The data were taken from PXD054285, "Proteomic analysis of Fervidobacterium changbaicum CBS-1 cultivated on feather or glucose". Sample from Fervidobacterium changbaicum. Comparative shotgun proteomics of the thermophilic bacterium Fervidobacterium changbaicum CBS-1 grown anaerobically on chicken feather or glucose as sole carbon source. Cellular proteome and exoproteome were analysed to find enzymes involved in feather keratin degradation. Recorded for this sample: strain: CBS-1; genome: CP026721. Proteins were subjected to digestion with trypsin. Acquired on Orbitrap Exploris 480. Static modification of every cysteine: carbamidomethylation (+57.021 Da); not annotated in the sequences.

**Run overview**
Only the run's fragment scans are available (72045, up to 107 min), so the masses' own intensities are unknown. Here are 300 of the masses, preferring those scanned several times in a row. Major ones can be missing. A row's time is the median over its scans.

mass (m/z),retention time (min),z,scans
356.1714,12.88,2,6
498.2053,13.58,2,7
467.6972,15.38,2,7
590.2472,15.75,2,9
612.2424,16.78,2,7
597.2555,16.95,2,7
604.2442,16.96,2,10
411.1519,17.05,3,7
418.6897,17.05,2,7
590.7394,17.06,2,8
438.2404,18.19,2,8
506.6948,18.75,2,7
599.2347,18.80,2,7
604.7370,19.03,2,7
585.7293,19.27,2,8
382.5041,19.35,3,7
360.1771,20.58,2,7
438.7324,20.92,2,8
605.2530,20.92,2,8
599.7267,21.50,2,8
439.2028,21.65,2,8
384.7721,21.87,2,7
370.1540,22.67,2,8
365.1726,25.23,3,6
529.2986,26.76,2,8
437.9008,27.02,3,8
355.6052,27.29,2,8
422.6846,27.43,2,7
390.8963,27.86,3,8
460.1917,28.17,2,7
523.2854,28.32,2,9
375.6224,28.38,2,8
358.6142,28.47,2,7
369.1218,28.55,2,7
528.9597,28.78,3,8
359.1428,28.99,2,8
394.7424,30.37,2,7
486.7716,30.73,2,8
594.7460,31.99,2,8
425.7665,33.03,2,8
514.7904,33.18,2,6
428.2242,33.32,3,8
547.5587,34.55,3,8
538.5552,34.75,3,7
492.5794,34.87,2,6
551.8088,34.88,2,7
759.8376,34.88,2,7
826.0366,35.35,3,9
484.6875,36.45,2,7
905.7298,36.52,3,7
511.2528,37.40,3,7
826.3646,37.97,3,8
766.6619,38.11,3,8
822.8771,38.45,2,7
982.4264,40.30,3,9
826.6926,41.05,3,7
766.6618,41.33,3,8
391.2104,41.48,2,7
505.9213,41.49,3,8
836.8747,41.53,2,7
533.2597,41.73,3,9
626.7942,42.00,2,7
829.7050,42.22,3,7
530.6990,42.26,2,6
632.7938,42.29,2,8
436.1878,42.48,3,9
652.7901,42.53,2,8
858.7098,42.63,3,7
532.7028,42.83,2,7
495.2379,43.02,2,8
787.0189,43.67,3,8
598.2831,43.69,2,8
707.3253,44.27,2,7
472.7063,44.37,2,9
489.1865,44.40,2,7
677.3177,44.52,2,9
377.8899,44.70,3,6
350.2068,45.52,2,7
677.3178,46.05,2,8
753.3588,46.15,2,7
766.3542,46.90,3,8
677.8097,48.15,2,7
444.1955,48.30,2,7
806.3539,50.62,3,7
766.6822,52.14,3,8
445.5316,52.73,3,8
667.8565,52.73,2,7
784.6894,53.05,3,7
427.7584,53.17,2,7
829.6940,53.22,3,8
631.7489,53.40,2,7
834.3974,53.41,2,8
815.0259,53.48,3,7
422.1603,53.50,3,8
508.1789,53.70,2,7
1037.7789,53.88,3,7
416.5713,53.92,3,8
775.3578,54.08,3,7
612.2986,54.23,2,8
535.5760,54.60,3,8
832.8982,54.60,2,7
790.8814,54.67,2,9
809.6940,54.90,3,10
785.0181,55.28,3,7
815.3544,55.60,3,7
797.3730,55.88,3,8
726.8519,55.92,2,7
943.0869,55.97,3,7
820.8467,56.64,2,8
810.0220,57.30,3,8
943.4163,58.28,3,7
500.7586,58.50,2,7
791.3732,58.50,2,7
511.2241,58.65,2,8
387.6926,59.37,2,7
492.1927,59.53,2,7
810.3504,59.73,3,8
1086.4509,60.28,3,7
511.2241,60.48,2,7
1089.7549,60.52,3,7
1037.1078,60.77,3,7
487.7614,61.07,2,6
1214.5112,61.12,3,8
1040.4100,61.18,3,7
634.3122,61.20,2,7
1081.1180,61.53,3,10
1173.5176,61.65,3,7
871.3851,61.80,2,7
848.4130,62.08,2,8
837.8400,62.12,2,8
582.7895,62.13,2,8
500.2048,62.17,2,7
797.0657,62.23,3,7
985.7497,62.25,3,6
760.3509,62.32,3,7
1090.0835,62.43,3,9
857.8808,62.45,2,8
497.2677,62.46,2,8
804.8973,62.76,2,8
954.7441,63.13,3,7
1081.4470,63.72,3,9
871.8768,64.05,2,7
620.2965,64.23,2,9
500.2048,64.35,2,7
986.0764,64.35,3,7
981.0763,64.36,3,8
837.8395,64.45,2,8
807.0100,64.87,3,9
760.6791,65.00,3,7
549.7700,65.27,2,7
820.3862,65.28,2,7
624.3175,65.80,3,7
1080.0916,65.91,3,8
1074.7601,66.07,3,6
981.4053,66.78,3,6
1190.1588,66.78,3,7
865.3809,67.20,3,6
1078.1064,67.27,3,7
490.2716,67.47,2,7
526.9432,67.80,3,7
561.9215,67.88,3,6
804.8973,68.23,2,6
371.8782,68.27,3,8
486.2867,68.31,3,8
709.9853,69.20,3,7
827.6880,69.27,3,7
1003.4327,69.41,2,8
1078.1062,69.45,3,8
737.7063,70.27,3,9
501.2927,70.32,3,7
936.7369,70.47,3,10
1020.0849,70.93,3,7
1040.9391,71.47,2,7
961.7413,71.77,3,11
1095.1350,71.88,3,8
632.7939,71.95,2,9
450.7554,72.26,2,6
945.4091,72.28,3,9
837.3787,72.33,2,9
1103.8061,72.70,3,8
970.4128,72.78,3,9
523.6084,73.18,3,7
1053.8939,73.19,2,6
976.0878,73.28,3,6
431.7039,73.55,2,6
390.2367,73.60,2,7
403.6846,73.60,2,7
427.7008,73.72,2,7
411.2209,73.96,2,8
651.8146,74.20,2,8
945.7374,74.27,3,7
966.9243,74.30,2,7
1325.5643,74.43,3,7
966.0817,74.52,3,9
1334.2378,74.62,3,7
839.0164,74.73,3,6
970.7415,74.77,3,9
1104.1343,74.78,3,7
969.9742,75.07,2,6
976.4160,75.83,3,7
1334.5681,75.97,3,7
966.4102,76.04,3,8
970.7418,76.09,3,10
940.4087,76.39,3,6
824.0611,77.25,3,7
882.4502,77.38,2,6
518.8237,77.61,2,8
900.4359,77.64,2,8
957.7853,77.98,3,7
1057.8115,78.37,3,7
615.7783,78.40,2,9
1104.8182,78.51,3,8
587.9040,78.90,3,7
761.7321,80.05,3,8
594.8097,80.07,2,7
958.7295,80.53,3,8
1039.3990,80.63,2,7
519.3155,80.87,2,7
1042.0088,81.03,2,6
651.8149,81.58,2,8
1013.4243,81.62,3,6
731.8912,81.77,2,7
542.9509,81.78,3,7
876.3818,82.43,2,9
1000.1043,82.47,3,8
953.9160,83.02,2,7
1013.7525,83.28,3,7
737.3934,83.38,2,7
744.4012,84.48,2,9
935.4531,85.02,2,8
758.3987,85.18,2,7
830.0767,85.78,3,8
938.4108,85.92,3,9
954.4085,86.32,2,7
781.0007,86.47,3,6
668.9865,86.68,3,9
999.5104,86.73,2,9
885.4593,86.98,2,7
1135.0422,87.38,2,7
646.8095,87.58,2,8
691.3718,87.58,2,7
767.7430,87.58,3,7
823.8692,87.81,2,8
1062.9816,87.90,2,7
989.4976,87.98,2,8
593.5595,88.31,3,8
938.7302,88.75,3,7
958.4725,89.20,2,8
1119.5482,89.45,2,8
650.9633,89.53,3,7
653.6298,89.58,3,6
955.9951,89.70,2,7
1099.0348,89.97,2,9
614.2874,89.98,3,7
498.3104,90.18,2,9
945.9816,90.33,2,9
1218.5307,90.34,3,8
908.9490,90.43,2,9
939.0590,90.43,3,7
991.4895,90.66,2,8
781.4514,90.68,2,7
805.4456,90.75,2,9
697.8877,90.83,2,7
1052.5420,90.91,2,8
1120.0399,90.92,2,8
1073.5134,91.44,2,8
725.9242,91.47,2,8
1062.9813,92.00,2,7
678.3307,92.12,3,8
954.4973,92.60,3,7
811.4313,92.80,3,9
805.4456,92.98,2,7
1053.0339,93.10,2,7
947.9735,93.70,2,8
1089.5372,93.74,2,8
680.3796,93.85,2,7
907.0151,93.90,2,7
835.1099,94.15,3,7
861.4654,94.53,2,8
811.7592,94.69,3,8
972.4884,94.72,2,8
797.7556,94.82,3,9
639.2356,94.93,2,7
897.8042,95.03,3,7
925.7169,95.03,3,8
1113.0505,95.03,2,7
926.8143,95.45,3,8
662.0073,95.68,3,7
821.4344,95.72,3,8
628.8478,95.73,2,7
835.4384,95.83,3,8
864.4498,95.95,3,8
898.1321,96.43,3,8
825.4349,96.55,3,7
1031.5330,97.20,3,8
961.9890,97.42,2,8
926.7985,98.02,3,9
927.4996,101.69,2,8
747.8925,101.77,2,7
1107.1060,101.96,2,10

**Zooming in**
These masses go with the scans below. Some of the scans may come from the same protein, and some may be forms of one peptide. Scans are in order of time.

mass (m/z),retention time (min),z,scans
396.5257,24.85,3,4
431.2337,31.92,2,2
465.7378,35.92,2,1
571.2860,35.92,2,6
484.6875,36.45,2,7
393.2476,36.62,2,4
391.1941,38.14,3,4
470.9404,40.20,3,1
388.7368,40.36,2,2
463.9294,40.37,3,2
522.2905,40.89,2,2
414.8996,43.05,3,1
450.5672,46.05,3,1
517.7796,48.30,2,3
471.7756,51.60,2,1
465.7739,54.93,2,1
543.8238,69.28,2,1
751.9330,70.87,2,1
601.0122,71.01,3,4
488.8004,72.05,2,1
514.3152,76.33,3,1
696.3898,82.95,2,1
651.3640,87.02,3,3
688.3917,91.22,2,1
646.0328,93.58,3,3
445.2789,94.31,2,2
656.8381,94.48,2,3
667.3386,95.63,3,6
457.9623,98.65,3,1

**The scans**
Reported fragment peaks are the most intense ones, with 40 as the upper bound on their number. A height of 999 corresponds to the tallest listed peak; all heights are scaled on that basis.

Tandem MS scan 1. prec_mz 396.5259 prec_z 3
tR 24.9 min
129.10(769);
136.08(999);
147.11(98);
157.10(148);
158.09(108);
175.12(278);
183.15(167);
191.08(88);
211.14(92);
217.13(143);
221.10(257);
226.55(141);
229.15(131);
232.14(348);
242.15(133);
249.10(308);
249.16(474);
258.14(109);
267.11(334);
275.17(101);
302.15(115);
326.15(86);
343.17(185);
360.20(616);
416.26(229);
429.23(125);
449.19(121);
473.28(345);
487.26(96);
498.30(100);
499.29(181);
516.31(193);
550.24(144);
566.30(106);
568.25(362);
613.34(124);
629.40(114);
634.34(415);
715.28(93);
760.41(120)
Interpreted peaks: 175.12 [y1 +R] | 232.14 [y2 +G] | 360.20 [y3 +Q] | 473.28 [y4 +I] | 267.11 [b2 +EH] | 568.25 [b5 +PFG] | 715.28 [b6 +M(ox)] | 158.09 [y1-NH3] | 343.17 [y3-NH3] | 302.15 [y5-NH3++] | 613.34 [y6-CH4SO] | 760.41 [y7-CH4SO] | 249.10 [b2-H2O] | 550.24 [b5-H2O] | 449.19 [internal PFGM(ox)]
Peptide: EHPFGM(ox)IQGR
Confidence in the match: near certain, 99%
Protein: ABC transporter permease (CBS1_10005, A0ABX5QUZ5)

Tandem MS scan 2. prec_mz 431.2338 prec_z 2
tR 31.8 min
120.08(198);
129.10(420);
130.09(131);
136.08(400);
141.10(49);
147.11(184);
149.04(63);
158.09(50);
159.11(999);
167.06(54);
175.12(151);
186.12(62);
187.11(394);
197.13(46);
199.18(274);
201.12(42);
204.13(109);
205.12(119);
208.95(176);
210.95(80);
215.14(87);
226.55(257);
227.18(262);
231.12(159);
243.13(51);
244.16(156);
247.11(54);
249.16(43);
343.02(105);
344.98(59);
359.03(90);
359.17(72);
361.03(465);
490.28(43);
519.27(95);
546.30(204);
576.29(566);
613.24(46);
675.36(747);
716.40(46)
Interpreted peaks: 175.12 [y1 +R] | 519.27 [y4 +MNV] | 576.29 [y5 +G] | 675.36 [y6 +V] | 187.11 [b2 +SV] | 158.09 [y1-NH3] | 159.11 [a2]
Peptide: SVVGMNVR
Confidence in the match: likely, 80%
Protein: tRNA-splicing ligase RtcB (rtcB, A0AAE6CD63), if the peptide is right

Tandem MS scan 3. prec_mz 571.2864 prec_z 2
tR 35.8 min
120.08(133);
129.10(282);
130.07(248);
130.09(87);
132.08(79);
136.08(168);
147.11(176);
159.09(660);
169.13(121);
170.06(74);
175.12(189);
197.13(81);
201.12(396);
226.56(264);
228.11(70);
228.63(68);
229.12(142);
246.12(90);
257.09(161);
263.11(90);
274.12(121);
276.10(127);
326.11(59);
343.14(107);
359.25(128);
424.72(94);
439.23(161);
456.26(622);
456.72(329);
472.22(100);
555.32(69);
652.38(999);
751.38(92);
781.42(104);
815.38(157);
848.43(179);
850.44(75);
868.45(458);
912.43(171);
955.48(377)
Interpreted peaks: 175.12 [y1 +R] | 456.26 [y4 +PPS] | 555.32 [y5 +V] | 652.38 [y6 +P] | 781.42 [y7 +E] | 868.45 [y8 +S] | 955.48 [y9 +S] | 274.12 [b2 +WS] | 439.23 [y4-NH3] | 850.44 [y8-H2O] | 343.14 [b3-H2O] | 246.12 [a2] | 169.13 [internal PV-CO] | 197.13 [internal PV] | 159.09 [immonium W]
Peptide: WSSEPVPPSR
Confidence in the match: near certain, 99%
Protein: ABC transporter permease (CBS1_10005, A0ABX5QUZ5)

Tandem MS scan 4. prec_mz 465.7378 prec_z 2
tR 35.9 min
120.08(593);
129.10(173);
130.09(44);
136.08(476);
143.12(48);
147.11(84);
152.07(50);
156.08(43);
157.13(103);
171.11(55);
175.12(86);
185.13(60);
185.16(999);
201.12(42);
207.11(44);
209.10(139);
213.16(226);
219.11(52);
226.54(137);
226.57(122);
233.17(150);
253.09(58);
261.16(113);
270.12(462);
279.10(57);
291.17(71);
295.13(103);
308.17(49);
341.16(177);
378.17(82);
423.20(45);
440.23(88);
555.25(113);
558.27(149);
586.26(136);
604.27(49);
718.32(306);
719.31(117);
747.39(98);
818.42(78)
Interpreted peaks: 270.12 [y2 +HN] | 341.16 [y3 +A] | 440.23 [y4 +V] | 555.25 [y5 +D] | 718.32 [y6 +Y] | 213.16 [b2 +LV] | 253.09 [y2-NH3] | 423.20 [y4-NH3] | 185.16 [a2] | 143.12 [internal VA-CO] | 171.11 [internal VA] | 209.10 [internal AH] | 279.10 [internal YD] | 308.17 [internal VAH] | 378.17 [internal VYD] | 136.08 [immonium Y]
Peptide: LVYDVAHN
Confidence in the match: near certain, 99%
Protein: tRNA-splicing ligase RtcB (rtcB, A0AAE6CD63)

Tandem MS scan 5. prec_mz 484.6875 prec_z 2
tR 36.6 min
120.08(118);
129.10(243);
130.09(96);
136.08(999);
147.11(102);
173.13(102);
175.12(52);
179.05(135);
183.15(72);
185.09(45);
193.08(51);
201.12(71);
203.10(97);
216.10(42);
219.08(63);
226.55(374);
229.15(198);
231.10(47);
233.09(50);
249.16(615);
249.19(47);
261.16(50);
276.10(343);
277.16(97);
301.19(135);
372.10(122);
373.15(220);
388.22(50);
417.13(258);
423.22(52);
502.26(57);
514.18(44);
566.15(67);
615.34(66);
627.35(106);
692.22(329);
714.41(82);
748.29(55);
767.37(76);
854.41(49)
Interpreted peaks: none made
Peptide: none found

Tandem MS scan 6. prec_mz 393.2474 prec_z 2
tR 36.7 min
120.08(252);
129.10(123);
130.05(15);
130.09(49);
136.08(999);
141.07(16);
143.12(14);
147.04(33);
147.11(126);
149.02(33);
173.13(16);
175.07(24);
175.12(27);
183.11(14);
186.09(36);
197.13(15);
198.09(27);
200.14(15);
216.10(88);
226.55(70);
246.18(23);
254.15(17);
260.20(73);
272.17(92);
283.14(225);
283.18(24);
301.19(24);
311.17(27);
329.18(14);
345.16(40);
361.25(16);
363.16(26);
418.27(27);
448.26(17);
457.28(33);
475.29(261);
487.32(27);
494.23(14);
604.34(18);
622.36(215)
Interpreted peaks: 147.11 [y1 +K] | 246.18 [y2 +V] | 487.32 [y4 +LQ] | 186.09 [b2 +AN] | 129.10 [y1-H2O] | 130.09 [y1-NH3] | 622.36 [b6-NH3]
Peptide: ANILQVK
Confidence in the match: very likely, 90%
Protein: ABC transporter permease (CBS1_10005, A0ABX5QUZ5)

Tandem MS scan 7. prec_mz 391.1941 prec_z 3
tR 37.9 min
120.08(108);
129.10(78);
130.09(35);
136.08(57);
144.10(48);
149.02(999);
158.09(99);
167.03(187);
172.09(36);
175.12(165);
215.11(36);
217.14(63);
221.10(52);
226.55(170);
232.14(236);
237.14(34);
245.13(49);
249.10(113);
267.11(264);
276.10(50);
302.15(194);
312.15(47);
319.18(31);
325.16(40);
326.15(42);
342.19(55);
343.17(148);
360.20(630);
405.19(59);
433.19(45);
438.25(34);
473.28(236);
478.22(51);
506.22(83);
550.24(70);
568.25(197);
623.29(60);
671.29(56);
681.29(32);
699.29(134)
Relative to scan 1, this peptide measures about 16.00 Da lighter. The peaks in common include that scan's b2, b5, y1, y2, y3 and y4. Moved by the same mass: scan 1's b6 to 699.29.
Interpreted peaks: 175.12 [y1 +R] | 232.14 [y2 +G] | 360.20 [y3 +Q] | 473.28 [y4 +I] | 237.14 [y4++] | 267.11 [b2 +EH] | 568.25 [b5 +PFG] | 699.29 [b6 +M] | 158.09 [y1-NH3] | 215.11 [y2-NH3] | 342.19 [y3-H2O] | 343.17 [y3-NH3] | 172.09 [y3-NH3++] | 249.10 [b2-H2O] | 550.24 [b5-H2O] | 681.29 [b6-H2O] | 671.29 [a6] | 217.14 [internal PF-CO] | 245.13 [internal PF] | 302.15 [internal PFG] | 433.19 [internal PFGM] | 120.08 [immonium F]
Peptide: EHPFGMIQGR
Confidence in the match: near certain, 99%
Protein: ABC transporter permease (CBS1_10005, A0ABX5QUZ5)

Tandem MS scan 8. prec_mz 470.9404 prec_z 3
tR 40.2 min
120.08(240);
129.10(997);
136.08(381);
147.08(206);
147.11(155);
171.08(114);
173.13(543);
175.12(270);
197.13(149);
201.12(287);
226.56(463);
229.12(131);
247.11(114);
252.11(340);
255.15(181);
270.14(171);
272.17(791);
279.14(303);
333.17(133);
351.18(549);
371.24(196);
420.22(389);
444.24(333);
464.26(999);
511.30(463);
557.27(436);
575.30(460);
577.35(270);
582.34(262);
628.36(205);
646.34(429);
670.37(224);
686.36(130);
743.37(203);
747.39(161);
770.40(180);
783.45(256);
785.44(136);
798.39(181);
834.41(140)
Interpreted peaks: 175.12 [y1 +R] | 420.22 [y4 +TGS] | 557.27 [y5 +H] | 279.14 [y5++] | 670.37 [y6 +I] | 783.45 [y7 +L] | 628.36 [b6] | 270.14 [y5-H2O++]
Peptide: KGDITILIHTGSR
Confidence in the match: very likely, 90%
Protein: tRNA-splicing ligase RtcB (rtcB, A0AAE6CD63)

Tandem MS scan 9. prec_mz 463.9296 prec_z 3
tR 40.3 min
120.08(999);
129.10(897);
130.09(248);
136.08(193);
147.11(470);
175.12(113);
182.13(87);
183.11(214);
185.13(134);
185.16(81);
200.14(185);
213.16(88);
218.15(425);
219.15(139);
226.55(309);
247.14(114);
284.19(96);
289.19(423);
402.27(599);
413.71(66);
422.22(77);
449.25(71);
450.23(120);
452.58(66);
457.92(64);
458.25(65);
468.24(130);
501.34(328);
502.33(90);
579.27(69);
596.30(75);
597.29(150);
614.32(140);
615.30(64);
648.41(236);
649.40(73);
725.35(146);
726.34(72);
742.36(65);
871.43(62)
Interpreted peaks: 147.11 [y1 +K] | 218.15 [y2 +A] | 289.19 [y3 +A] | 402.27 [y4 +L] | 501.34 [y5 +V] | 648.41 [y6 +F] | 614.32 [b5] | 129.10 [y1-H2O] | 130.09 [y1-NH3] | 468.24 [b4-NH3] | 597.29 [b5-NH3] | 725.35 [b6-NH3] | 871.43 [b7-H2O] | 200.14 [a2] | 457.92 [precursor-H2O+++] | 458.25 [precursor-NH3+++] | 185.13 [internal LA] | 185.16 [internal VL-CO] | 213.16 [internal VL] | 219.15 [internal FV-CO] | 247.14 [internal FV] | 284.19 [internal VLA] | 120.08 [immonium F]
Peptide: QVKEEQFVLAAK
Confidence in the match: near certain, 99%
Protein: ABC transporter permease (CBS1_10005, A0ABX5QUZ5)

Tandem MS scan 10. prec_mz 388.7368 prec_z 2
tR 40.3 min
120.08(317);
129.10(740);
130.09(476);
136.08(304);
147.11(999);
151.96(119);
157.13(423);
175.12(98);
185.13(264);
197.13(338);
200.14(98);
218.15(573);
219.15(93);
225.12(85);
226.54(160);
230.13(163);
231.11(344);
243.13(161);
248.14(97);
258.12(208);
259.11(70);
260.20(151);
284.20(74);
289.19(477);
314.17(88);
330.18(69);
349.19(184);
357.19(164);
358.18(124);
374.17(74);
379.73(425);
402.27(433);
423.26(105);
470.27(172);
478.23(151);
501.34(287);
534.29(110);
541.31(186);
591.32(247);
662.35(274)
Against scan 9, this peptide measures about 613.31 Da lighter. Recurring here: that scan's y1, y2, y3, y4 and y5.
Interpreted peaks: 147.11 [y1 +K] | 218.15 [y2 +A] | 289.19 [y3 +A] | 402.27 [y4 +L] | 501.34 [y5 +V] | 129.10 [y1-H2O] | 130.09 [y1-NH3] | 200.14 [y2-H2O] | 258.12 [b2-H2O] | 259.11 [b2-NH3] | 357.19 [b3-H2O] | 358.18 [b3-NH3] | 470.27 [b4-H2O] | 541.31 [b5-H2O] | 248.14 [a2] | 379.73 [precursor-H2O++] | 157.13 [internal LA-CO] | 185.13 [internal LA] | 284.20 [internal VLA] | 120.08 [immonium F]
Peptide: QFVLAAK
Confidence in the match: near certain, 99%
Protein: ABC transporter permease (CBS1_10005, A0ABX5QUZ5)

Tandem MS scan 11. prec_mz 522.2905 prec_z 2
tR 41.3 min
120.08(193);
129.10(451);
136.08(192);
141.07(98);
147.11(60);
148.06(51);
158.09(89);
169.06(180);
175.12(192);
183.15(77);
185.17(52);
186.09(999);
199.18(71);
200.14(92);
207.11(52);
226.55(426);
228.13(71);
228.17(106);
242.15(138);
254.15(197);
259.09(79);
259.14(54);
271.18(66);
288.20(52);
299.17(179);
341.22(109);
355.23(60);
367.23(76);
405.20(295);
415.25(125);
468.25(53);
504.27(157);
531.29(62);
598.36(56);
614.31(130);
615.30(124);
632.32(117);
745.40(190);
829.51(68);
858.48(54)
Against scan 6, the neutral mass is about 258.09 Da heavier. Shared peaks include that scan's b2. Shifted by that mass: that scan's y1 to 405.20 (y3 here), y2 to 504.27 (y4 here), y4 to 745.40 (y6 here).
Interpreted peaks: 148.06 [y1 +E] | 405.20 [y3 +KE] | 504.27 [y4 +V] | 632.32 [y5 +Q] | 745.40 [y6 +L] | 186.09 [b2 +AN] | 299.17 [b3 +I] | 259.09 [y2-H2O] | 614.31 [y5-H2O] | 615.30 [y5-NH3] | 169.06 [b2-NH3] | 158.09 [a2] | 271.18 [a3] | 200.14 [internal NI-CO] | 228.13 [internal NI] | 228.17 [internal VK] | 242.15 [internal LQ] | 341.22 [internal NIL] | 355.23 [internal ILQ]
Peptide: ANILQVKEE
Confidence in the match: near certain, 99%
Protein: ABC transporter permease (CBS1_10005, A0ABX5QUZ5)

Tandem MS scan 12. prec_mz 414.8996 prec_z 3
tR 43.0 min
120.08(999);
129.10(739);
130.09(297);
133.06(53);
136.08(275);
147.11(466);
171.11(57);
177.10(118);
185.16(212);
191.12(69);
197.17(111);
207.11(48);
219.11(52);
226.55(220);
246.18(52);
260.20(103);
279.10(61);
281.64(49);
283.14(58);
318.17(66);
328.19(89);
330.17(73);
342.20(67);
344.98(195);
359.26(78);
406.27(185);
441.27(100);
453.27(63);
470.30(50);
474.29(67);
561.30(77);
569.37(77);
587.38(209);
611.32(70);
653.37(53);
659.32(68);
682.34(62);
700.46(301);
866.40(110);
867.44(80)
Interpreted peaks: 147.11 [y1 +K] | 653.37 [y6] | 129.10 [y1-H2O] | 130.09 [y1-NH3] | 185.16 [a2] | 136.08 [immonium Y]
Peptide: LVYDVAHNIAK
Confidence in the match: toss-up, 60%
Protein: tRNA-splicing ligase RtcB (rtcB, A0AAE6CD63), if the peptide is right

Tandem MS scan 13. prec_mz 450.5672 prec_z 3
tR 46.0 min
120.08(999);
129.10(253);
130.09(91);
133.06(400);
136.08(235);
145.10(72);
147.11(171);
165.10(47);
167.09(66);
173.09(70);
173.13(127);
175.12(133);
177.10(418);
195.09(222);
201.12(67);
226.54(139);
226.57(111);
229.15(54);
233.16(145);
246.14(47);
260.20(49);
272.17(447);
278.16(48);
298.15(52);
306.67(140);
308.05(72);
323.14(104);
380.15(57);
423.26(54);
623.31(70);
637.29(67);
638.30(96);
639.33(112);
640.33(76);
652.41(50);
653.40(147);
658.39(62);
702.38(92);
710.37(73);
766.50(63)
Interpreted peaks: 147.11 [y1 +K] | 260.20 [y2 +I] | 423.26 [y3 +Y] | 639.33 [y5 +TD] | 710.37 [y6 +A] | 640.33 [b6] | 129.10 [y1-H2O] | 130.09 [y1-NH3] | 177.10 [a2] | 323.14 [internal GHQ] | 380.15 [internal TDY] | 120.08 [immonium F] | 136.08 [immonium Y]
Peptide: GFGHQIATDYIK
Confidence in the match: very likely, 90%
Protein: tRNA-splicing ligase RtcB (rtcB, A0AAE6CD63)

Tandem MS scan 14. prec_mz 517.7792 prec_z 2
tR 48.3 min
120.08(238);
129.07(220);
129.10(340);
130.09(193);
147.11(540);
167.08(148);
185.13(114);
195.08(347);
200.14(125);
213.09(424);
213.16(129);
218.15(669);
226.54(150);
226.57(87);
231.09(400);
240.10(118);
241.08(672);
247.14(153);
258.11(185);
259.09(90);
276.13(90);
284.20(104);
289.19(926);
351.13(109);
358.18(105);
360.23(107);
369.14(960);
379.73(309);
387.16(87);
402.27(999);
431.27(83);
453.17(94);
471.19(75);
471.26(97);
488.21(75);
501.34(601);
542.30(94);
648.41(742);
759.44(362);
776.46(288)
Against scan 10, this peptide measures about 258.08 Da heavier. Recurring here: scan 10's y1, y2, y3, y4 and y5.
Interpreted peaks: 147.11 [y1 +K] | 218.15 [y2 +A] | 289.19 [y3 +A] | 402.27 [y4 +L] | 501.34 [y5 +V] | 648.41 [y6 +F] | 776.46 [y7 +Q] | 259.09 [b2 +EE] | 129.10 [y1-H2O] | 130.09 [y1-NH3] | 200.14 [y2-H2O] | 759.44 [y7-NH3] | 241.08 [b2-H2O] | 369.14 [b3-H2O] | 231.09 [a2] | 185.13 [internal LA] | 213.16 [internal VL] | 240.10 [internal EQ-H2O] | 247.14 [internal FV] | 258.11 [internal EQ] | 276.13 [internal QF] | 284.20 [internal VLA] | 360.23 [internal FVL] | 431.27 [internal FVLA] | 120.08 [immonium F]
Peptide: EEQFVLAAK
Confidence in the match: near certain, 99%
Protein: ABC transporter permease (CBS1_10005, A0ABX5QUZ5)

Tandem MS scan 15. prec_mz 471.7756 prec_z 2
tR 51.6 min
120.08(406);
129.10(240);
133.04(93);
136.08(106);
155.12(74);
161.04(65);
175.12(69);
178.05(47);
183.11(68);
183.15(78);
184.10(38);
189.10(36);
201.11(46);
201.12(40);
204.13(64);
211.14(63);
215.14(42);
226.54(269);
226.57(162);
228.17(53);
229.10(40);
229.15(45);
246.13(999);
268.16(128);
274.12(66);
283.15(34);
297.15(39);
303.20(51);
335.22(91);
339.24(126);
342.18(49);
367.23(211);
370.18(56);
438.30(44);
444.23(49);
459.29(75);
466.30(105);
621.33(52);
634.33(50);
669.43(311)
Interpreted peaks: 204.13 [y2 +KG] | 303.20 [y3 +V] | 459.29 [y5 +GV] | 669.43 [y7 +PL] | 335.22 [y7++] | 274.12 [b2 +CI] | 133.04 [a1] | 246.13 [a2] | 268.16 [internal PLG] | 367.23 [internal PLGV] | 466.30 [internal PLGVV]
Peptide: CIPLGVVKG
Confidence in the match: very likely, 95%
Protein: tRNA-splicing ligase RtcB (rtcB, A0AAE6CD63)

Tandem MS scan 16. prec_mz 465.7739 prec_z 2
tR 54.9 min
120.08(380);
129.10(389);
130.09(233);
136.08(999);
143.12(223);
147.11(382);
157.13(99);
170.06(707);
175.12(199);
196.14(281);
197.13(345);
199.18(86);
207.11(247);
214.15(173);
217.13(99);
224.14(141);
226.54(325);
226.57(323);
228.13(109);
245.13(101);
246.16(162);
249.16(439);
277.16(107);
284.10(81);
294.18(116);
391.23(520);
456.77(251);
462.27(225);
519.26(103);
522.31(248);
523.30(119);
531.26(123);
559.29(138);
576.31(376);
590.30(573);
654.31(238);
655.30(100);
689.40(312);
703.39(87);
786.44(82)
Interpreted peaks: 147.11 [y1 +K] | 294.18 [y2 +F] | 391.23 [y3 +P] | 462.27 [y4 +A] | 576.31 [y5 +N] | 689.40 [y6 +I] | 129.10 [y1-H2O] | 130.09 [y1-NH3] | 277.16 [y2-NH3] | 559.29 [y5-NH3] | 224.14 [b2-H2O] | 522.31 [b5-H2O] | 214.15 [a2] | 456.77 [precursor-H2O++] | 120.08 [immonium F]
Peptide: QLINAPFK
Confidence in the match: near certain, 98%
Protein: tRNA-splicing ligase RtcB (rtcB, A0AAE6CD63)

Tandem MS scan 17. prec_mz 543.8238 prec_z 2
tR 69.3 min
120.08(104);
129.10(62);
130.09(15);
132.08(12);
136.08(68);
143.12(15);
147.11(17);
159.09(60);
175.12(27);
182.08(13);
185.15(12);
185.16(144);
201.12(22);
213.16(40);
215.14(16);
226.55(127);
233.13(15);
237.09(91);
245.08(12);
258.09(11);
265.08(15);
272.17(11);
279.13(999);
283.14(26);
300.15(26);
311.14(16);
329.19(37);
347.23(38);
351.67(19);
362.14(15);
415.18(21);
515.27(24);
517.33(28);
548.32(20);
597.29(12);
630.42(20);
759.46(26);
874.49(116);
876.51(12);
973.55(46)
Interpreted peaks: 147.11 [y1 +K] | 347.23 [y3 +SL] | 517.33 [y5 +GI] | 630.42 [y6 +L] | 759.46 [y7 +E] | 874.49 [y8 +D] | 973.55 [y9 +V] | 213.16 [b2 +IV] | 129.10 [y1-H2O] | 130.09 [y1-NH3] | 185.16 [a2] | 300.15 [internal ELG] | 415.18 [internal DELG]
Peptide: IVDELGISLK
Confidence in the match: near certain, 99%
Protein: tRNA-splicing ligase RtcB (rtcB, A0AAE6CD63)

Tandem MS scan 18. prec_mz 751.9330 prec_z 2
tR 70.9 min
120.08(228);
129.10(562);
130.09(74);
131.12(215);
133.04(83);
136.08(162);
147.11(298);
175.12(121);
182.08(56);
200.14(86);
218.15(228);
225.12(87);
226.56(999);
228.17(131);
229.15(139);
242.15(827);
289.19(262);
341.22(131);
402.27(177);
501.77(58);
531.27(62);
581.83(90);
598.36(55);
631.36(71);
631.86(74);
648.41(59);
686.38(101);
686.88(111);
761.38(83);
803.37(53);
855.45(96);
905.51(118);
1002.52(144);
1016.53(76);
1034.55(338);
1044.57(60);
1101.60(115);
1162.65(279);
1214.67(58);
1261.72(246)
Compared with scan 9, the neutral mass is about 113.08 Da heavier. Recurring here: scan 9's y1, y2, y3, y4 and y6.
Interpreted peaks: 147.11 [y1 +K] | 218.15 [y2 +A] | 289.19 [y3 +A] | 402.27 [y4 +L] | 648.41 [y6 +FV] | 905.51 [y8 +EQ] | 1034.55 [y9 +E] | 1162.65 [y10 +K] | 581.83 [y10++] | 1261.72 [y11 +V] | 631.36 [y11++] | 242.15 [b2 +LQ] | 341.22 [b3 +V] | 598.36 [b5 +KE] | 855.45 [b7 +EQ] | 1002.52 [b8 +F] | 501.77 [b8++] | 1101.60 [b9 +V] | 1214.67 [b10 +L] | 129.10 [y1-H2O] | 130.09 [y1-NH3] | 200.14 [y2-H2O] | 1016.53 [y9-H2O] | 686.38 [y12-H2O++] | 686.88 [y12-NH3++] | 225.12 [b2-NH3] | 228.17 [internal VK] | 120.08 [immonium F] | 631.86 [y11++ iso1]
Peptide: LQVKEEQFVLAAK
Confidence in the match: near certain, 99%
Protein: ABC transporter permease (CBS1_10005, A0ABX5QUZ5)

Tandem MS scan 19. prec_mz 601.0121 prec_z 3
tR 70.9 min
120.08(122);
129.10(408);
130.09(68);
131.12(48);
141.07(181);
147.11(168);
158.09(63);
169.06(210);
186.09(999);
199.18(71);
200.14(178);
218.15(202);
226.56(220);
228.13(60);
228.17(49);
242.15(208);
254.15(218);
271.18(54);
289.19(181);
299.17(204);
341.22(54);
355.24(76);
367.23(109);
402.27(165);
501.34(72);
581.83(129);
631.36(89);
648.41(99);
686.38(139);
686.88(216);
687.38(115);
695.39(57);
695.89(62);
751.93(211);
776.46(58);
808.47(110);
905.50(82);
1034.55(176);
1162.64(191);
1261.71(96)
Against scan 18, the neutral mass is about 298.16 Da heavier. Shared peaks include scan 18's y3, y4, y6, y9, y10, y10++, y11 and y11++.
Interpreted peaks: 147.11 [y1 +K] | 218.15 [y2 +A] | 289.19 [y3 +A] | 402.27 [y4 +L] | 501.34 [y5 +V] | 648.41 [y6 +F] | 776.46 [y7 +Q] | 1034.55 [y9 +EE] | 1162.64 [y10 +K] | 581.83 [y10++] | 1261.71 [y11 +V] | 631.36 [y11++] | 695.39 [y12++ +Q] | 751.93 [y13++ +L] | 808.47 [y14++ +I] | 186.09 [b2 +AN] | 299.17 [b3 +I] | 129.10 [y1-H2O] | 130.09 [y1-NH3] | 200.14 [y2-H2O] | 686.38 [y12-H2O++] | 169.06 [b2-NH3] | 158.09 [a2] | 271.18 [a3] | 228.13 [internal NI] | 228.17 [internal VK] | 242.15 [internal LQ] | 341.22 [internal NIL] | 355.24 [internal ILQ] | 120.08 [immonium F] | 686.88 [y12-H2O++ iso1] | 695.89 [y12++ iso1]
Peptide: ANILQVKEEQFVLAAK
Confidence in the match: near certain, 99%
Protein: ABC transporter permease (CBS1_10005, A0ABX5QUZ5)

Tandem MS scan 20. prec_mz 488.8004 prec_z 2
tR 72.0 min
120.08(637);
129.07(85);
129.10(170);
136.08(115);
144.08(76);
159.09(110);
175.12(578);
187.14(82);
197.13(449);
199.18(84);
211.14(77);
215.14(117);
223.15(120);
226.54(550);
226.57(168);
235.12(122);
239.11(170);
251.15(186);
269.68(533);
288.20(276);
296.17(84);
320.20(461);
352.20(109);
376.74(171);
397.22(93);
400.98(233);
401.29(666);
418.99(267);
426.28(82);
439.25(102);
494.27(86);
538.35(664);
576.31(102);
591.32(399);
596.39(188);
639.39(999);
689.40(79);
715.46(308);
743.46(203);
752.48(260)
Interpreted peaks: 175.12 [y1 +R] | 288.20 [y2 +I] | 401.29 [y3 +L] | 538.35 [y4 +H] | 269.68 [y4++] | 639.39 [y5 +T] | 320.20 [y5++] | 752.48 [y6 +I] | 376.74 [y6++] | 439.25 [b4] | 576.31 [b5 +H] | 689.40 [b6 +L] | 197.13 [a2] | 187.14 [internal IT-CO] | 215.14 [internal IT] | 223.15 [internal HL-CO] | 239.11 [internal TH] | 251.15 [internal HL] | 352.20 [internal ITH]
Peptide: (pyro)-QIITHLIR
Confidence in the match: near certain, 99%
Protein: tRNA-splicing ligase RtcB (rtcB, A0AAE6CD63)

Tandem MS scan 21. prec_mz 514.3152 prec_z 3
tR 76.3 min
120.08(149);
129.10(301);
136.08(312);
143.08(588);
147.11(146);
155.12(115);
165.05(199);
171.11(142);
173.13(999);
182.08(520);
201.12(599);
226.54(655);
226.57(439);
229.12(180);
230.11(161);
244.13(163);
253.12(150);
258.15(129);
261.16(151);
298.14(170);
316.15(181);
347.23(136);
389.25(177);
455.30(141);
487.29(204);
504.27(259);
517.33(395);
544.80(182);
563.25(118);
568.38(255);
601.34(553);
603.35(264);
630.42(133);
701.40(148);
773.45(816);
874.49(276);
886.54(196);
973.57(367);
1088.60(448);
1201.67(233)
Against scan 17, the neutral mass is about 454.29 Da heavier. Shared peaks include scan 17's y1, y3, y5, y6, y8 and y9.
Interpreted peaks: 147.11 [y1 +K] | 347.23 [y3 +SL] | 517.33 [y5 +GI] | 630.42 [y6 +L] | 874.49 [y8 +DE] | 973.57 [y9 +V] | 487.29 [y9++] | 455.30 [b4] | 568.38 [b5 +I] | 129.10 [y1-H2O] | 155.12 [b3-H2O++]
Peptide: KVVQIVDELGISLK
Confidence in the match: near certain, 99%
Protein: tRNA-splicing ligase RtcB (rtcB, A0AAE6CD63)

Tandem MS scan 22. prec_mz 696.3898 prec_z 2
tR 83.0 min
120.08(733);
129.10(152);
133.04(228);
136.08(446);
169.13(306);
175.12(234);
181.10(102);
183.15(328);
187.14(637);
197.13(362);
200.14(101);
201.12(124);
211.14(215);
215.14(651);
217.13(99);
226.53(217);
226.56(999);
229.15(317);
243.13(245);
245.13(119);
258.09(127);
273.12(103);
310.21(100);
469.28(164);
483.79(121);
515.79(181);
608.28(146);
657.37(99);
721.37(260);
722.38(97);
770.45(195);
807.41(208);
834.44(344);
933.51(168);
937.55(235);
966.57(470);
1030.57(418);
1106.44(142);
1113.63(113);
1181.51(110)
Interpreted peaks: 175.12 [y1 +R] | 608.28 [y5] | 721.37 [y6 +I] | 933.51 [y8 +VL] | 1030.57 [y9 +P] | 515.79 [y9++] | 215.14 [b2 +TI] | 657.37 [y6-CH4SO] | 770.45 [y7-CH4SO] | 483.79 [y9-CH4SO++] | 197.13 [b2-H2O] | 966.57 [b9-NH3] | 187.14 [a2] | 310.21 [internal PVL] | 120.08 [immonium F]
Peptide: TIFPVLIQASM(ox)R
Confidence in the match: near certain, 99%
Protein: ABC transporter permease (CBS1_10005, A0ABX5QUZ5)

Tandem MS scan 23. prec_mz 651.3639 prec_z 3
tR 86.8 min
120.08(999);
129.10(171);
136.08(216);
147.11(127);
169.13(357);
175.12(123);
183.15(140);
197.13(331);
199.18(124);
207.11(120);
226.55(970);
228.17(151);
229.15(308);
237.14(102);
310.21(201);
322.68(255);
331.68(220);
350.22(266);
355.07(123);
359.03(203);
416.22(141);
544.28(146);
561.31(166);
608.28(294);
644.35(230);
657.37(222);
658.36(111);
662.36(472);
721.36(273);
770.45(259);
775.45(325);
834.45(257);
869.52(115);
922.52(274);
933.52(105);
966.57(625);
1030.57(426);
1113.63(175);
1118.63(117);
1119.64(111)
Relative to scan 22, this peptide measures about 560.30 Da heavier. The peaks in common include scan 22's y1, y5, y6, y8 and y9. Moved by the same mass: that scan's b2 to 775.45 (b7 here).
Interpreted peaks: 175.12 [y1 +R] | 608.28 [y5] | 721.36 [y6 +I] | 834.45 [y7 +L] | 933.52 [y8 +V] | 1030.57 [y9 +P] | 237.14 [b2 +HV] | 350.22 [b3 +L] | 561.31 [b5 +PN] | 662.36 [b6 +T] | 331.68 [b6++] | 775.45 [b7 +I] | 922.52 [b8 +F] | 1118.63 [b10 +PV] | 416.22 [y4-CH4SO] | 657.37 [y6-CH4SO] | 770.45 [y7-CH4SO] | 869.52 [y8-CH4SO] | 966.57 [y9-CH4SO] | 544.28 [b5-NH3] | 644.35 [b6-H2O] | 322.68 [b6-H2O++] | 169.13 [internal PV-CO] | 197.13 [internal PV] | 310.21 [internal VLP] | 120.08 [immonium F]
Peptide: HVLPNTIFPVLIQASM(ox)R
Confidence in the match: near certain, 99%
Protein: ABC transporter permease (CBS1_10005, A0ABX5QUZ5)

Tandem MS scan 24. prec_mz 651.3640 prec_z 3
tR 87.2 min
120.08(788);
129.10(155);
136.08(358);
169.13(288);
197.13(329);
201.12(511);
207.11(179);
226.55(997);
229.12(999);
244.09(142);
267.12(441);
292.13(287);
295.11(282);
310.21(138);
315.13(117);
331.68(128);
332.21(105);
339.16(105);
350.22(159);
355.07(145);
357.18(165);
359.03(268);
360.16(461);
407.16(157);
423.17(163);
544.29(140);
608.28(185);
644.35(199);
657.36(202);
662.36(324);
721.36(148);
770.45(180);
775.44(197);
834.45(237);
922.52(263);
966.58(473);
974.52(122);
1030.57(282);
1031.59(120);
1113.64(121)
Same precursor as scan 23 and at about the same time. Shared peaks include that scan's b6, b6++, b7, b8, y5, y6, y7 and y9.
Interpreted peaks: 608.28 [y5] | 721.36 [y6 +I] | 834.45 [y7 +L] | 1030.57 [y9 +PV] | 350.22 [b3 +HVL] | 662.36 [b6 +PNT] | 331.68 [b6++] | 775.44 [b7 +I] | 922.52 [b8 +F] | 657.36 [y6-CH4SO] | 770.45 [y7-CH4SO] | 966.58 [y9-CH4SO] | 1113.64 [y10-CH4SO] | 332.21 [b3-H2O] | 544.29 [b5-NH3] | 644.35 [b6-H2O] | 310.21 [internal VLP] | 120.08 [immonium F]
Peptide: HVLPNTIFPVLIQASM(ox)R
Confidence in the match: very likely, 90%
Protein: ABC transporter permease (CBS1_10005, A0ABX5QUZ5)

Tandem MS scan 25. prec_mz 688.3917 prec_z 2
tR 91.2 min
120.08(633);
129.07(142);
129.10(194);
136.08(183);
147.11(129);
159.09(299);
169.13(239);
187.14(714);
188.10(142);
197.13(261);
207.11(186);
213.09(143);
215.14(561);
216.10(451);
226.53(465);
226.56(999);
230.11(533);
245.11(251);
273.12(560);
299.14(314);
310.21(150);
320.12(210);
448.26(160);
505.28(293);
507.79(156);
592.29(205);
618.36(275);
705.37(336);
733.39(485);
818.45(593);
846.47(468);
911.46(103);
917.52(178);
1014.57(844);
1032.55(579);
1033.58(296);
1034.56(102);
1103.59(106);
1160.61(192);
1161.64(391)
Relative to scan 22, the neutral mass is about 16.00 Da lighter. The peaks in common include that scan's b2. Moved by the same mass, divided by the ion's charge: scan 22's y5 to 592.29, y6 to 705.37, y8 to 917.52, y9 to 1014.57, y9++ to 507.79.
Interpreted peaks: 592.29 [y5] | 705.37 [y6 +I] | 818.45 [y7 +L] | 917.52 [y8 +V] | 1014.57 [y9 +P] | 507.79 [y9++] | 1161.64 [y10 +F] | 215.14 [b2 +TI] | 197.13 [b2-H2O] | 187.14 [a2] | 310.21 [internal PVL] | 120.08 [immonium F]
Peptide: TIFPVLIQASMR
Confidence in the match: near certain, 99%
Protein: ABC transporter permease (CBS1_10005, A0ABX5QUZ5)

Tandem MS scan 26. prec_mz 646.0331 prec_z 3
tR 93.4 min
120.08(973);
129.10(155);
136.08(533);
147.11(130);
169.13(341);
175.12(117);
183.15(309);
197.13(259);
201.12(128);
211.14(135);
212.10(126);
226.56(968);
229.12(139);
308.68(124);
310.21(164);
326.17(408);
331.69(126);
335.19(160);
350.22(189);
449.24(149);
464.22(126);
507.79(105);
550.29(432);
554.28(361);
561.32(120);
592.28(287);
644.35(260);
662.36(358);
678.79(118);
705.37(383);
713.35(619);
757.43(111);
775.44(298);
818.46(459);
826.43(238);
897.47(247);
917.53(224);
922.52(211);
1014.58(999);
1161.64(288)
Against scan 23, this peptide measures about 15.99 Da lighter. Recurring here: that scan's b3, b5, b6, b6++, b7, b8 and y1. Shifted by that mass: that scan's y5 to 592.28, y6 to 705.37, y7 to 818.46, y8 to 917.53, y9 to 1014.58.
Interpreted peaks: 175.12 [y1 +R] | 464.22 [y4 +ASM] | 592.28 [y5 +Q] | 705.37 [y6 +I] | 818.46 [y7 +L] | 917.53 [y8 +V] | 1014.58 [y9 +P] | 507.79 [y9++] | 1161.64 [y10 +F] | 350.22 [b3 +HVL] | 561.32 [b5 +PN] | 662.36 [b6 +T] | 331.69 [b6++] | 775.44 [b7 +I] | 922.52 [b8 +F] | 644.35 [b6-H2O] | 757.43 [b7-H2O] | 169.13 [internal PV-CO] | 183.15 [internal LP-CO] | 197.13 [internal PV] | 211.14 [internal LP] | 212.10 [internal PN] | 310.21 [internal VLP] | 120.08 [immonium F]
Peptide: HVLPNTIFPVLIQASMR
Confidence in the match: near certain, 99%
Protein: ABC transporter permease (CBS1_10005, A0ABX5QUZ5)

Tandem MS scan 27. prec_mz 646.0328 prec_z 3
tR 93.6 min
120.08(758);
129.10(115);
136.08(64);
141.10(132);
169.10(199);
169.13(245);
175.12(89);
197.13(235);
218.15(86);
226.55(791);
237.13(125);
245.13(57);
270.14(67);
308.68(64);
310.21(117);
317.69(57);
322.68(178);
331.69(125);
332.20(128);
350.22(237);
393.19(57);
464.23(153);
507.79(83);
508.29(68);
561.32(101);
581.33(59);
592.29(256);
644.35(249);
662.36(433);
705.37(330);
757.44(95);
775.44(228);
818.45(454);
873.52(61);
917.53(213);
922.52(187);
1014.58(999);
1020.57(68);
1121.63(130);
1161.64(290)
The same precursor as scan 26 and at about the same time. Recurring here: scan 26's y4, y5, y6, y7, y8, y9, y9++ and y10.
Interpreted peaks: 175.12 [y1 +R] | 393.19 [y3 +SM] | 464.23 [y4 +A] | 592.29 [y5 +Q] | 705.37 [y6 +I] | 818.45 [y7 +L] | 917.53 [y8 +V] | 1014.58 [y9 +P] | 507.79 [y9++] | 1161.64 [y10 +F] | 581.33 [y10++] | 237.13 [b2 +HV] | 350.22 [b3 +L] | 561.32 [b5 +PN] | 662.36 [b6 +T] | 331.69 [b6++] | 775.44 [b7 +I] | 922.52 [b8 +F] | 332.20 [b3-H2O] | 644.35 [b6-H2O] | 322.68 [b6-H2O++] | 757.44 [b7-H2O] | 169.13 [internal PV-CO] | 197.13 [internal PV] | 245.13 [internal FP] | 310.21 [internal VLP] | 120.08 [immonium F]
Peptide: HVLPNTIFPVLIQASMR
Confidence in the match: near certain, 99%
Protein: ABC transporter permease (CBS1_10005, A0ABX5QUZ5)

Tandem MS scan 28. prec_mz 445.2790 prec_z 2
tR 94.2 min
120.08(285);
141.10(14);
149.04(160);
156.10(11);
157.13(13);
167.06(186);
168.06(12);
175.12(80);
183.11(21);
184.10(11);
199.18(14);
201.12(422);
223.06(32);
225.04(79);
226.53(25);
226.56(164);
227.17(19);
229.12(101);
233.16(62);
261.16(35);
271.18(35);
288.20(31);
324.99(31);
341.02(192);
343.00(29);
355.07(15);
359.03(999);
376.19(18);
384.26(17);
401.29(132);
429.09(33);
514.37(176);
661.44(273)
Interpreted peaks: 175.12 [y1 +R] | 288.20 [y2 +L] | 401.29 [y3 +I] | 514.37 [y4 +I] | 661.44 [y5 +F] | 229.12 [b2 +DL] | 376.19 [b3 +F] | 271.18 [y2-NH3] | 384.26 [y3-NH3] | 201.12 [a2] | 199.18 [internal II-CO] | 227.17 [internal II] | 233.16 [internal LF-CO] | 261.16 [internal LF] | 120.08 [immonium F]
Peptide: DLFIILR
Confidence in the match: near certain, 99%
Protein: ABC transporter permease (CBS1_10005, A0ABX5QUZ5)

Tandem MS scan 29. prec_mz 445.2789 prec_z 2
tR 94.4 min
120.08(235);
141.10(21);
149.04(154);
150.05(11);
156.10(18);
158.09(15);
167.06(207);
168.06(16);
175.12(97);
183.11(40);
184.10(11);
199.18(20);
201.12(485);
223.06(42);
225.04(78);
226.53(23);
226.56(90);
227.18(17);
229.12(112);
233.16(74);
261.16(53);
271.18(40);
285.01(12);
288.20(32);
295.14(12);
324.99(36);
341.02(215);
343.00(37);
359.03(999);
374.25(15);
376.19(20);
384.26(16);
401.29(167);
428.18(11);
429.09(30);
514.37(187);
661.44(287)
Same precursor as scan 28 and at about the same time. Shared peaks include that scan's b2, b3, y1, y2, y3, y4 and y5.
Interpreted peaks: 175.12 [y1 +R] | 288.20 [y2 +L] | 401.29 [y3 +I] | 514.37 [y4 +I] | 661.44 [y5 +F] | 229.12 [b2 +DL] | 376.19 [b3 +F] | 158.09 [y1-NH3] | 271.18 [y2-NH3] | 384.26 [y3-NH3] | 201.12 [a2] | 199.18 [internal II-CO] | 227.18 [internal II] | 233.16 [internal LF-CO] | 261.16 [internal LF] | 374.25 [internal LFI] | 120.08 [immonium F]
Peptide: DLFIILR
Confidence in the match: near certain, 99%
Protein: ABC transporter permease (CBS1_10005, A0ABX5QUZ5)

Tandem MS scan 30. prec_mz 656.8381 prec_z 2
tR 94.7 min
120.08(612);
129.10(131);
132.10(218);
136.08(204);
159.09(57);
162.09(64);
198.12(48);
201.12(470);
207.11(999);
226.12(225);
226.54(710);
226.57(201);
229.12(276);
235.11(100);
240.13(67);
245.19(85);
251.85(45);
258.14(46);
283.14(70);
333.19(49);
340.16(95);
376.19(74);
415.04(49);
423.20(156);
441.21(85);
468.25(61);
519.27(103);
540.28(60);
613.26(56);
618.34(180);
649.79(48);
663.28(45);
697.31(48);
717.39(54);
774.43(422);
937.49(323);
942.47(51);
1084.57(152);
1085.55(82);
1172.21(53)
Interpreted peaks: 333.19 [y3 +GTR] | 519.27 [y4 +W] | 618.34 [y5 +V] | 774.43 [y7 +GV] | 937.49 [y8 +Y] | 1084.57 [y9 +F] | 229.12 [b2 +DI] | 376.19 [b3 +F] | 201.12 [a2] | 120.08 [immonium F] | 136.08 [immonium Y] | 159.09 [immonium W]
Peptide: DIFYGVVWGTR
Confidence in the match: near certain, 99%
Protein: ABC transporter permease (CBS1_10005, A0ABX5QUZ5)

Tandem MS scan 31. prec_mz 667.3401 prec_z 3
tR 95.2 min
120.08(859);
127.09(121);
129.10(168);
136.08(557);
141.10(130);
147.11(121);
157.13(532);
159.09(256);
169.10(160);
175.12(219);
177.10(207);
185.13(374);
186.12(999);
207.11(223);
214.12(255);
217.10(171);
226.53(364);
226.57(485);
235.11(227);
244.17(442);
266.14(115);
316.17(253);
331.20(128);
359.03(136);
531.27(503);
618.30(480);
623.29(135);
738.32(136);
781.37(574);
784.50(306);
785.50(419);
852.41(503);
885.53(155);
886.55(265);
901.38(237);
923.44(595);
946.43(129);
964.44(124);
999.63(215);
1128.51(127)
Interpreted peaks: none made
Peptide: unknown

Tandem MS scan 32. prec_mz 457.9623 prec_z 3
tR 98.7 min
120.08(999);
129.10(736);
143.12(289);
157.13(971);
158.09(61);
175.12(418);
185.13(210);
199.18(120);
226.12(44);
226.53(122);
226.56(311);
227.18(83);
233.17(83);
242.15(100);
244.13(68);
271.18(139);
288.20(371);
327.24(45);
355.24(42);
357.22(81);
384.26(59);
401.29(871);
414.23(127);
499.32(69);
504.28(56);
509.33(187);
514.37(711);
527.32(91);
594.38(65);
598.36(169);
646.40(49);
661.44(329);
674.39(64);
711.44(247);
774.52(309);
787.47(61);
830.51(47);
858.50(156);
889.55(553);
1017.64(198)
Against scan 28, the neutral mass is about 482.32 Da heavier. The peaks in common include scan 28's y1, y2, y3, y4 and y5. Moved by the same mass: scan 28's b2 to 711.44 (b7 here), b3 to 858.50 (b8 here).
Interpreted peaks: 175.12 [y1 +R] | 288.20 [y2 +L] | 401.29 [y3 +I] | 514.37 [y4 +I] | 661.44 [y5 +F] | 774.52 [y6 +L] | 889.55 [y7 +D] | 1017.64 [y8 +K] | 509.33 [y8++] | 594.38 [y10++ +GI] | 185.13 [b2 +AL] | 242.15 [b3 +G] | 355.24 [b4 +I] | 598.36 [b6 +KD] | 711.44 [b7 +L] | 858.50 [b8 +F] | 158.09 [y1-NH3] | 271.18 [y2-NH3] | 384.26 [y3-NH3] | 233.17 [b5-H2O++] | 157.13 [a2] | 327.24 [a4] | 830.51 [a8] | 199.18 [internal II-CO] | 227.18 [internal II] | 244.13 [internal KD] | 357.22 [internal IKD] | 414.23 [internal GIKD] | 504.28 [internal KDLF] | 120.08 [immonium F]
Peptide: ALGIKDLFIILR
Confidence in the match: near certain, 99%
Protein: ABC transporter permease (CBS1_10005, A0ABX5QUZ5)

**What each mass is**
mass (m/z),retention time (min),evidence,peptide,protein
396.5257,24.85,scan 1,EHPFGM(ox)IQGR,ABC transporter permease (A0ABX5QUZ5)
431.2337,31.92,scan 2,SVVGMNVR (uncertain),"rtcB, if the peptide is right"
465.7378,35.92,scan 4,LVYDVAHN,rtcB
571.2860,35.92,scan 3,WSSEPVPPSR,ABC transporter permease (A0ABX5QUZ5)
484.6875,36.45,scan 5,not assigned,-
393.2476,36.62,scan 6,ANILQVK,ABC transporter permease (A0ABX5QUZ5)
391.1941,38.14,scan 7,EHPFGMIQGR,ABC transporter permease (A0ABX5QUZ5)
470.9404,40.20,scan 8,KGDITILIHTGSR,rtcB
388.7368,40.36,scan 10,QFVLAAK,ABC transporter permease (A0ABX5QUZ5)
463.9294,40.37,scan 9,QVKEEQFVLAAK,ABC transporter permease (A0ABX5QUZ5)
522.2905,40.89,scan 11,ANILQVKEE,ABC transporter permease (A0ABX5QUZ5)
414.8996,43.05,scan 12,LVYDVAHNIAK (uncertain),"rtcB, if the peptide is right"
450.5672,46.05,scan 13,GFGHQIATDYIK,rtcB
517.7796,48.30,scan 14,EEQFVLAAK,ABC transporter permease (A0ABX5QUZ5)
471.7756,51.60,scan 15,CIPLGVVKG,rtcB
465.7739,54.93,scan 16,QLINAPFK,rtcB
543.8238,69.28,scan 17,IVDELGISLK,rtcB
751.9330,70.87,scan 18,LQVKEEQFVLAAK,ABC transporter permease (A0ABX5QUZ5)
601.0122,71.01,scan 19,ANILQVKEEQFVLAAK,ABC transporter permease (A0ABX5QUZ5)
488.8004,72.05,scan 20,(pyro)-QIITHLIR,rtcB
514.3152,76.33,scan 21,KVVQIVDELGISLK,rtcB
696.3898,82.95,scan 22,TIFPVLIQASM(ox)R,ABC transporter permease (A0ABX5QUZ5)
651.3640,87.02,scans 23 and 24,HVLPNTIFPVLIQASM(ox)R,ABC transporter permease (A0ABX5QUZ5)
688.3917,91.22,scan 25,TIFPVLIQASMR,ABC transporter permease (A0ABX5QUZ5)
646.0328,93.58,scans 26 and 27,HVLPNTIFPVLIQASMR,ABC transporter permease (A0ABX5QUZ5)
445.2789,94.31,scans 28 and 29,DLFIILR,ABC transporter permease (A0ABX5QUZ5)
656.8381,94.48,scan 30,DIFYGVVWGTR,ABC transporter permease (A0ABX5QUZ5)
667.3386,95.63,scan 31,not assigned,-
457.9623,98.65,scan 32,ALGIKDLFIILR,ABC transporter permease (A0ABX5QUZ5)

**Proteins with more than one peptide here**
- Scans 1, 3, 6, 7, 9, 10, 11, 14, 18, 19, 22, 23, 24, 25, 26, 27, 28, 29, 30 and 32: 14 peptides of ABC transporter permease (CBS1_10005, A0ABX5QUZ5). These scans cover residues 67-97 and 180-224 of its 304 residues.
- Scans 4, 8, 13, 15, 16, 17, 20 and 21: 8 peptides of tRNA-splicing ligase RtcB (rtcB, A0AAE6CD63). These scans cover residues 222-246, 263-270, 293-300, 313-320, 446-459 and 463-471 of its 471 residues. Scans 2 and 12 may belong here too.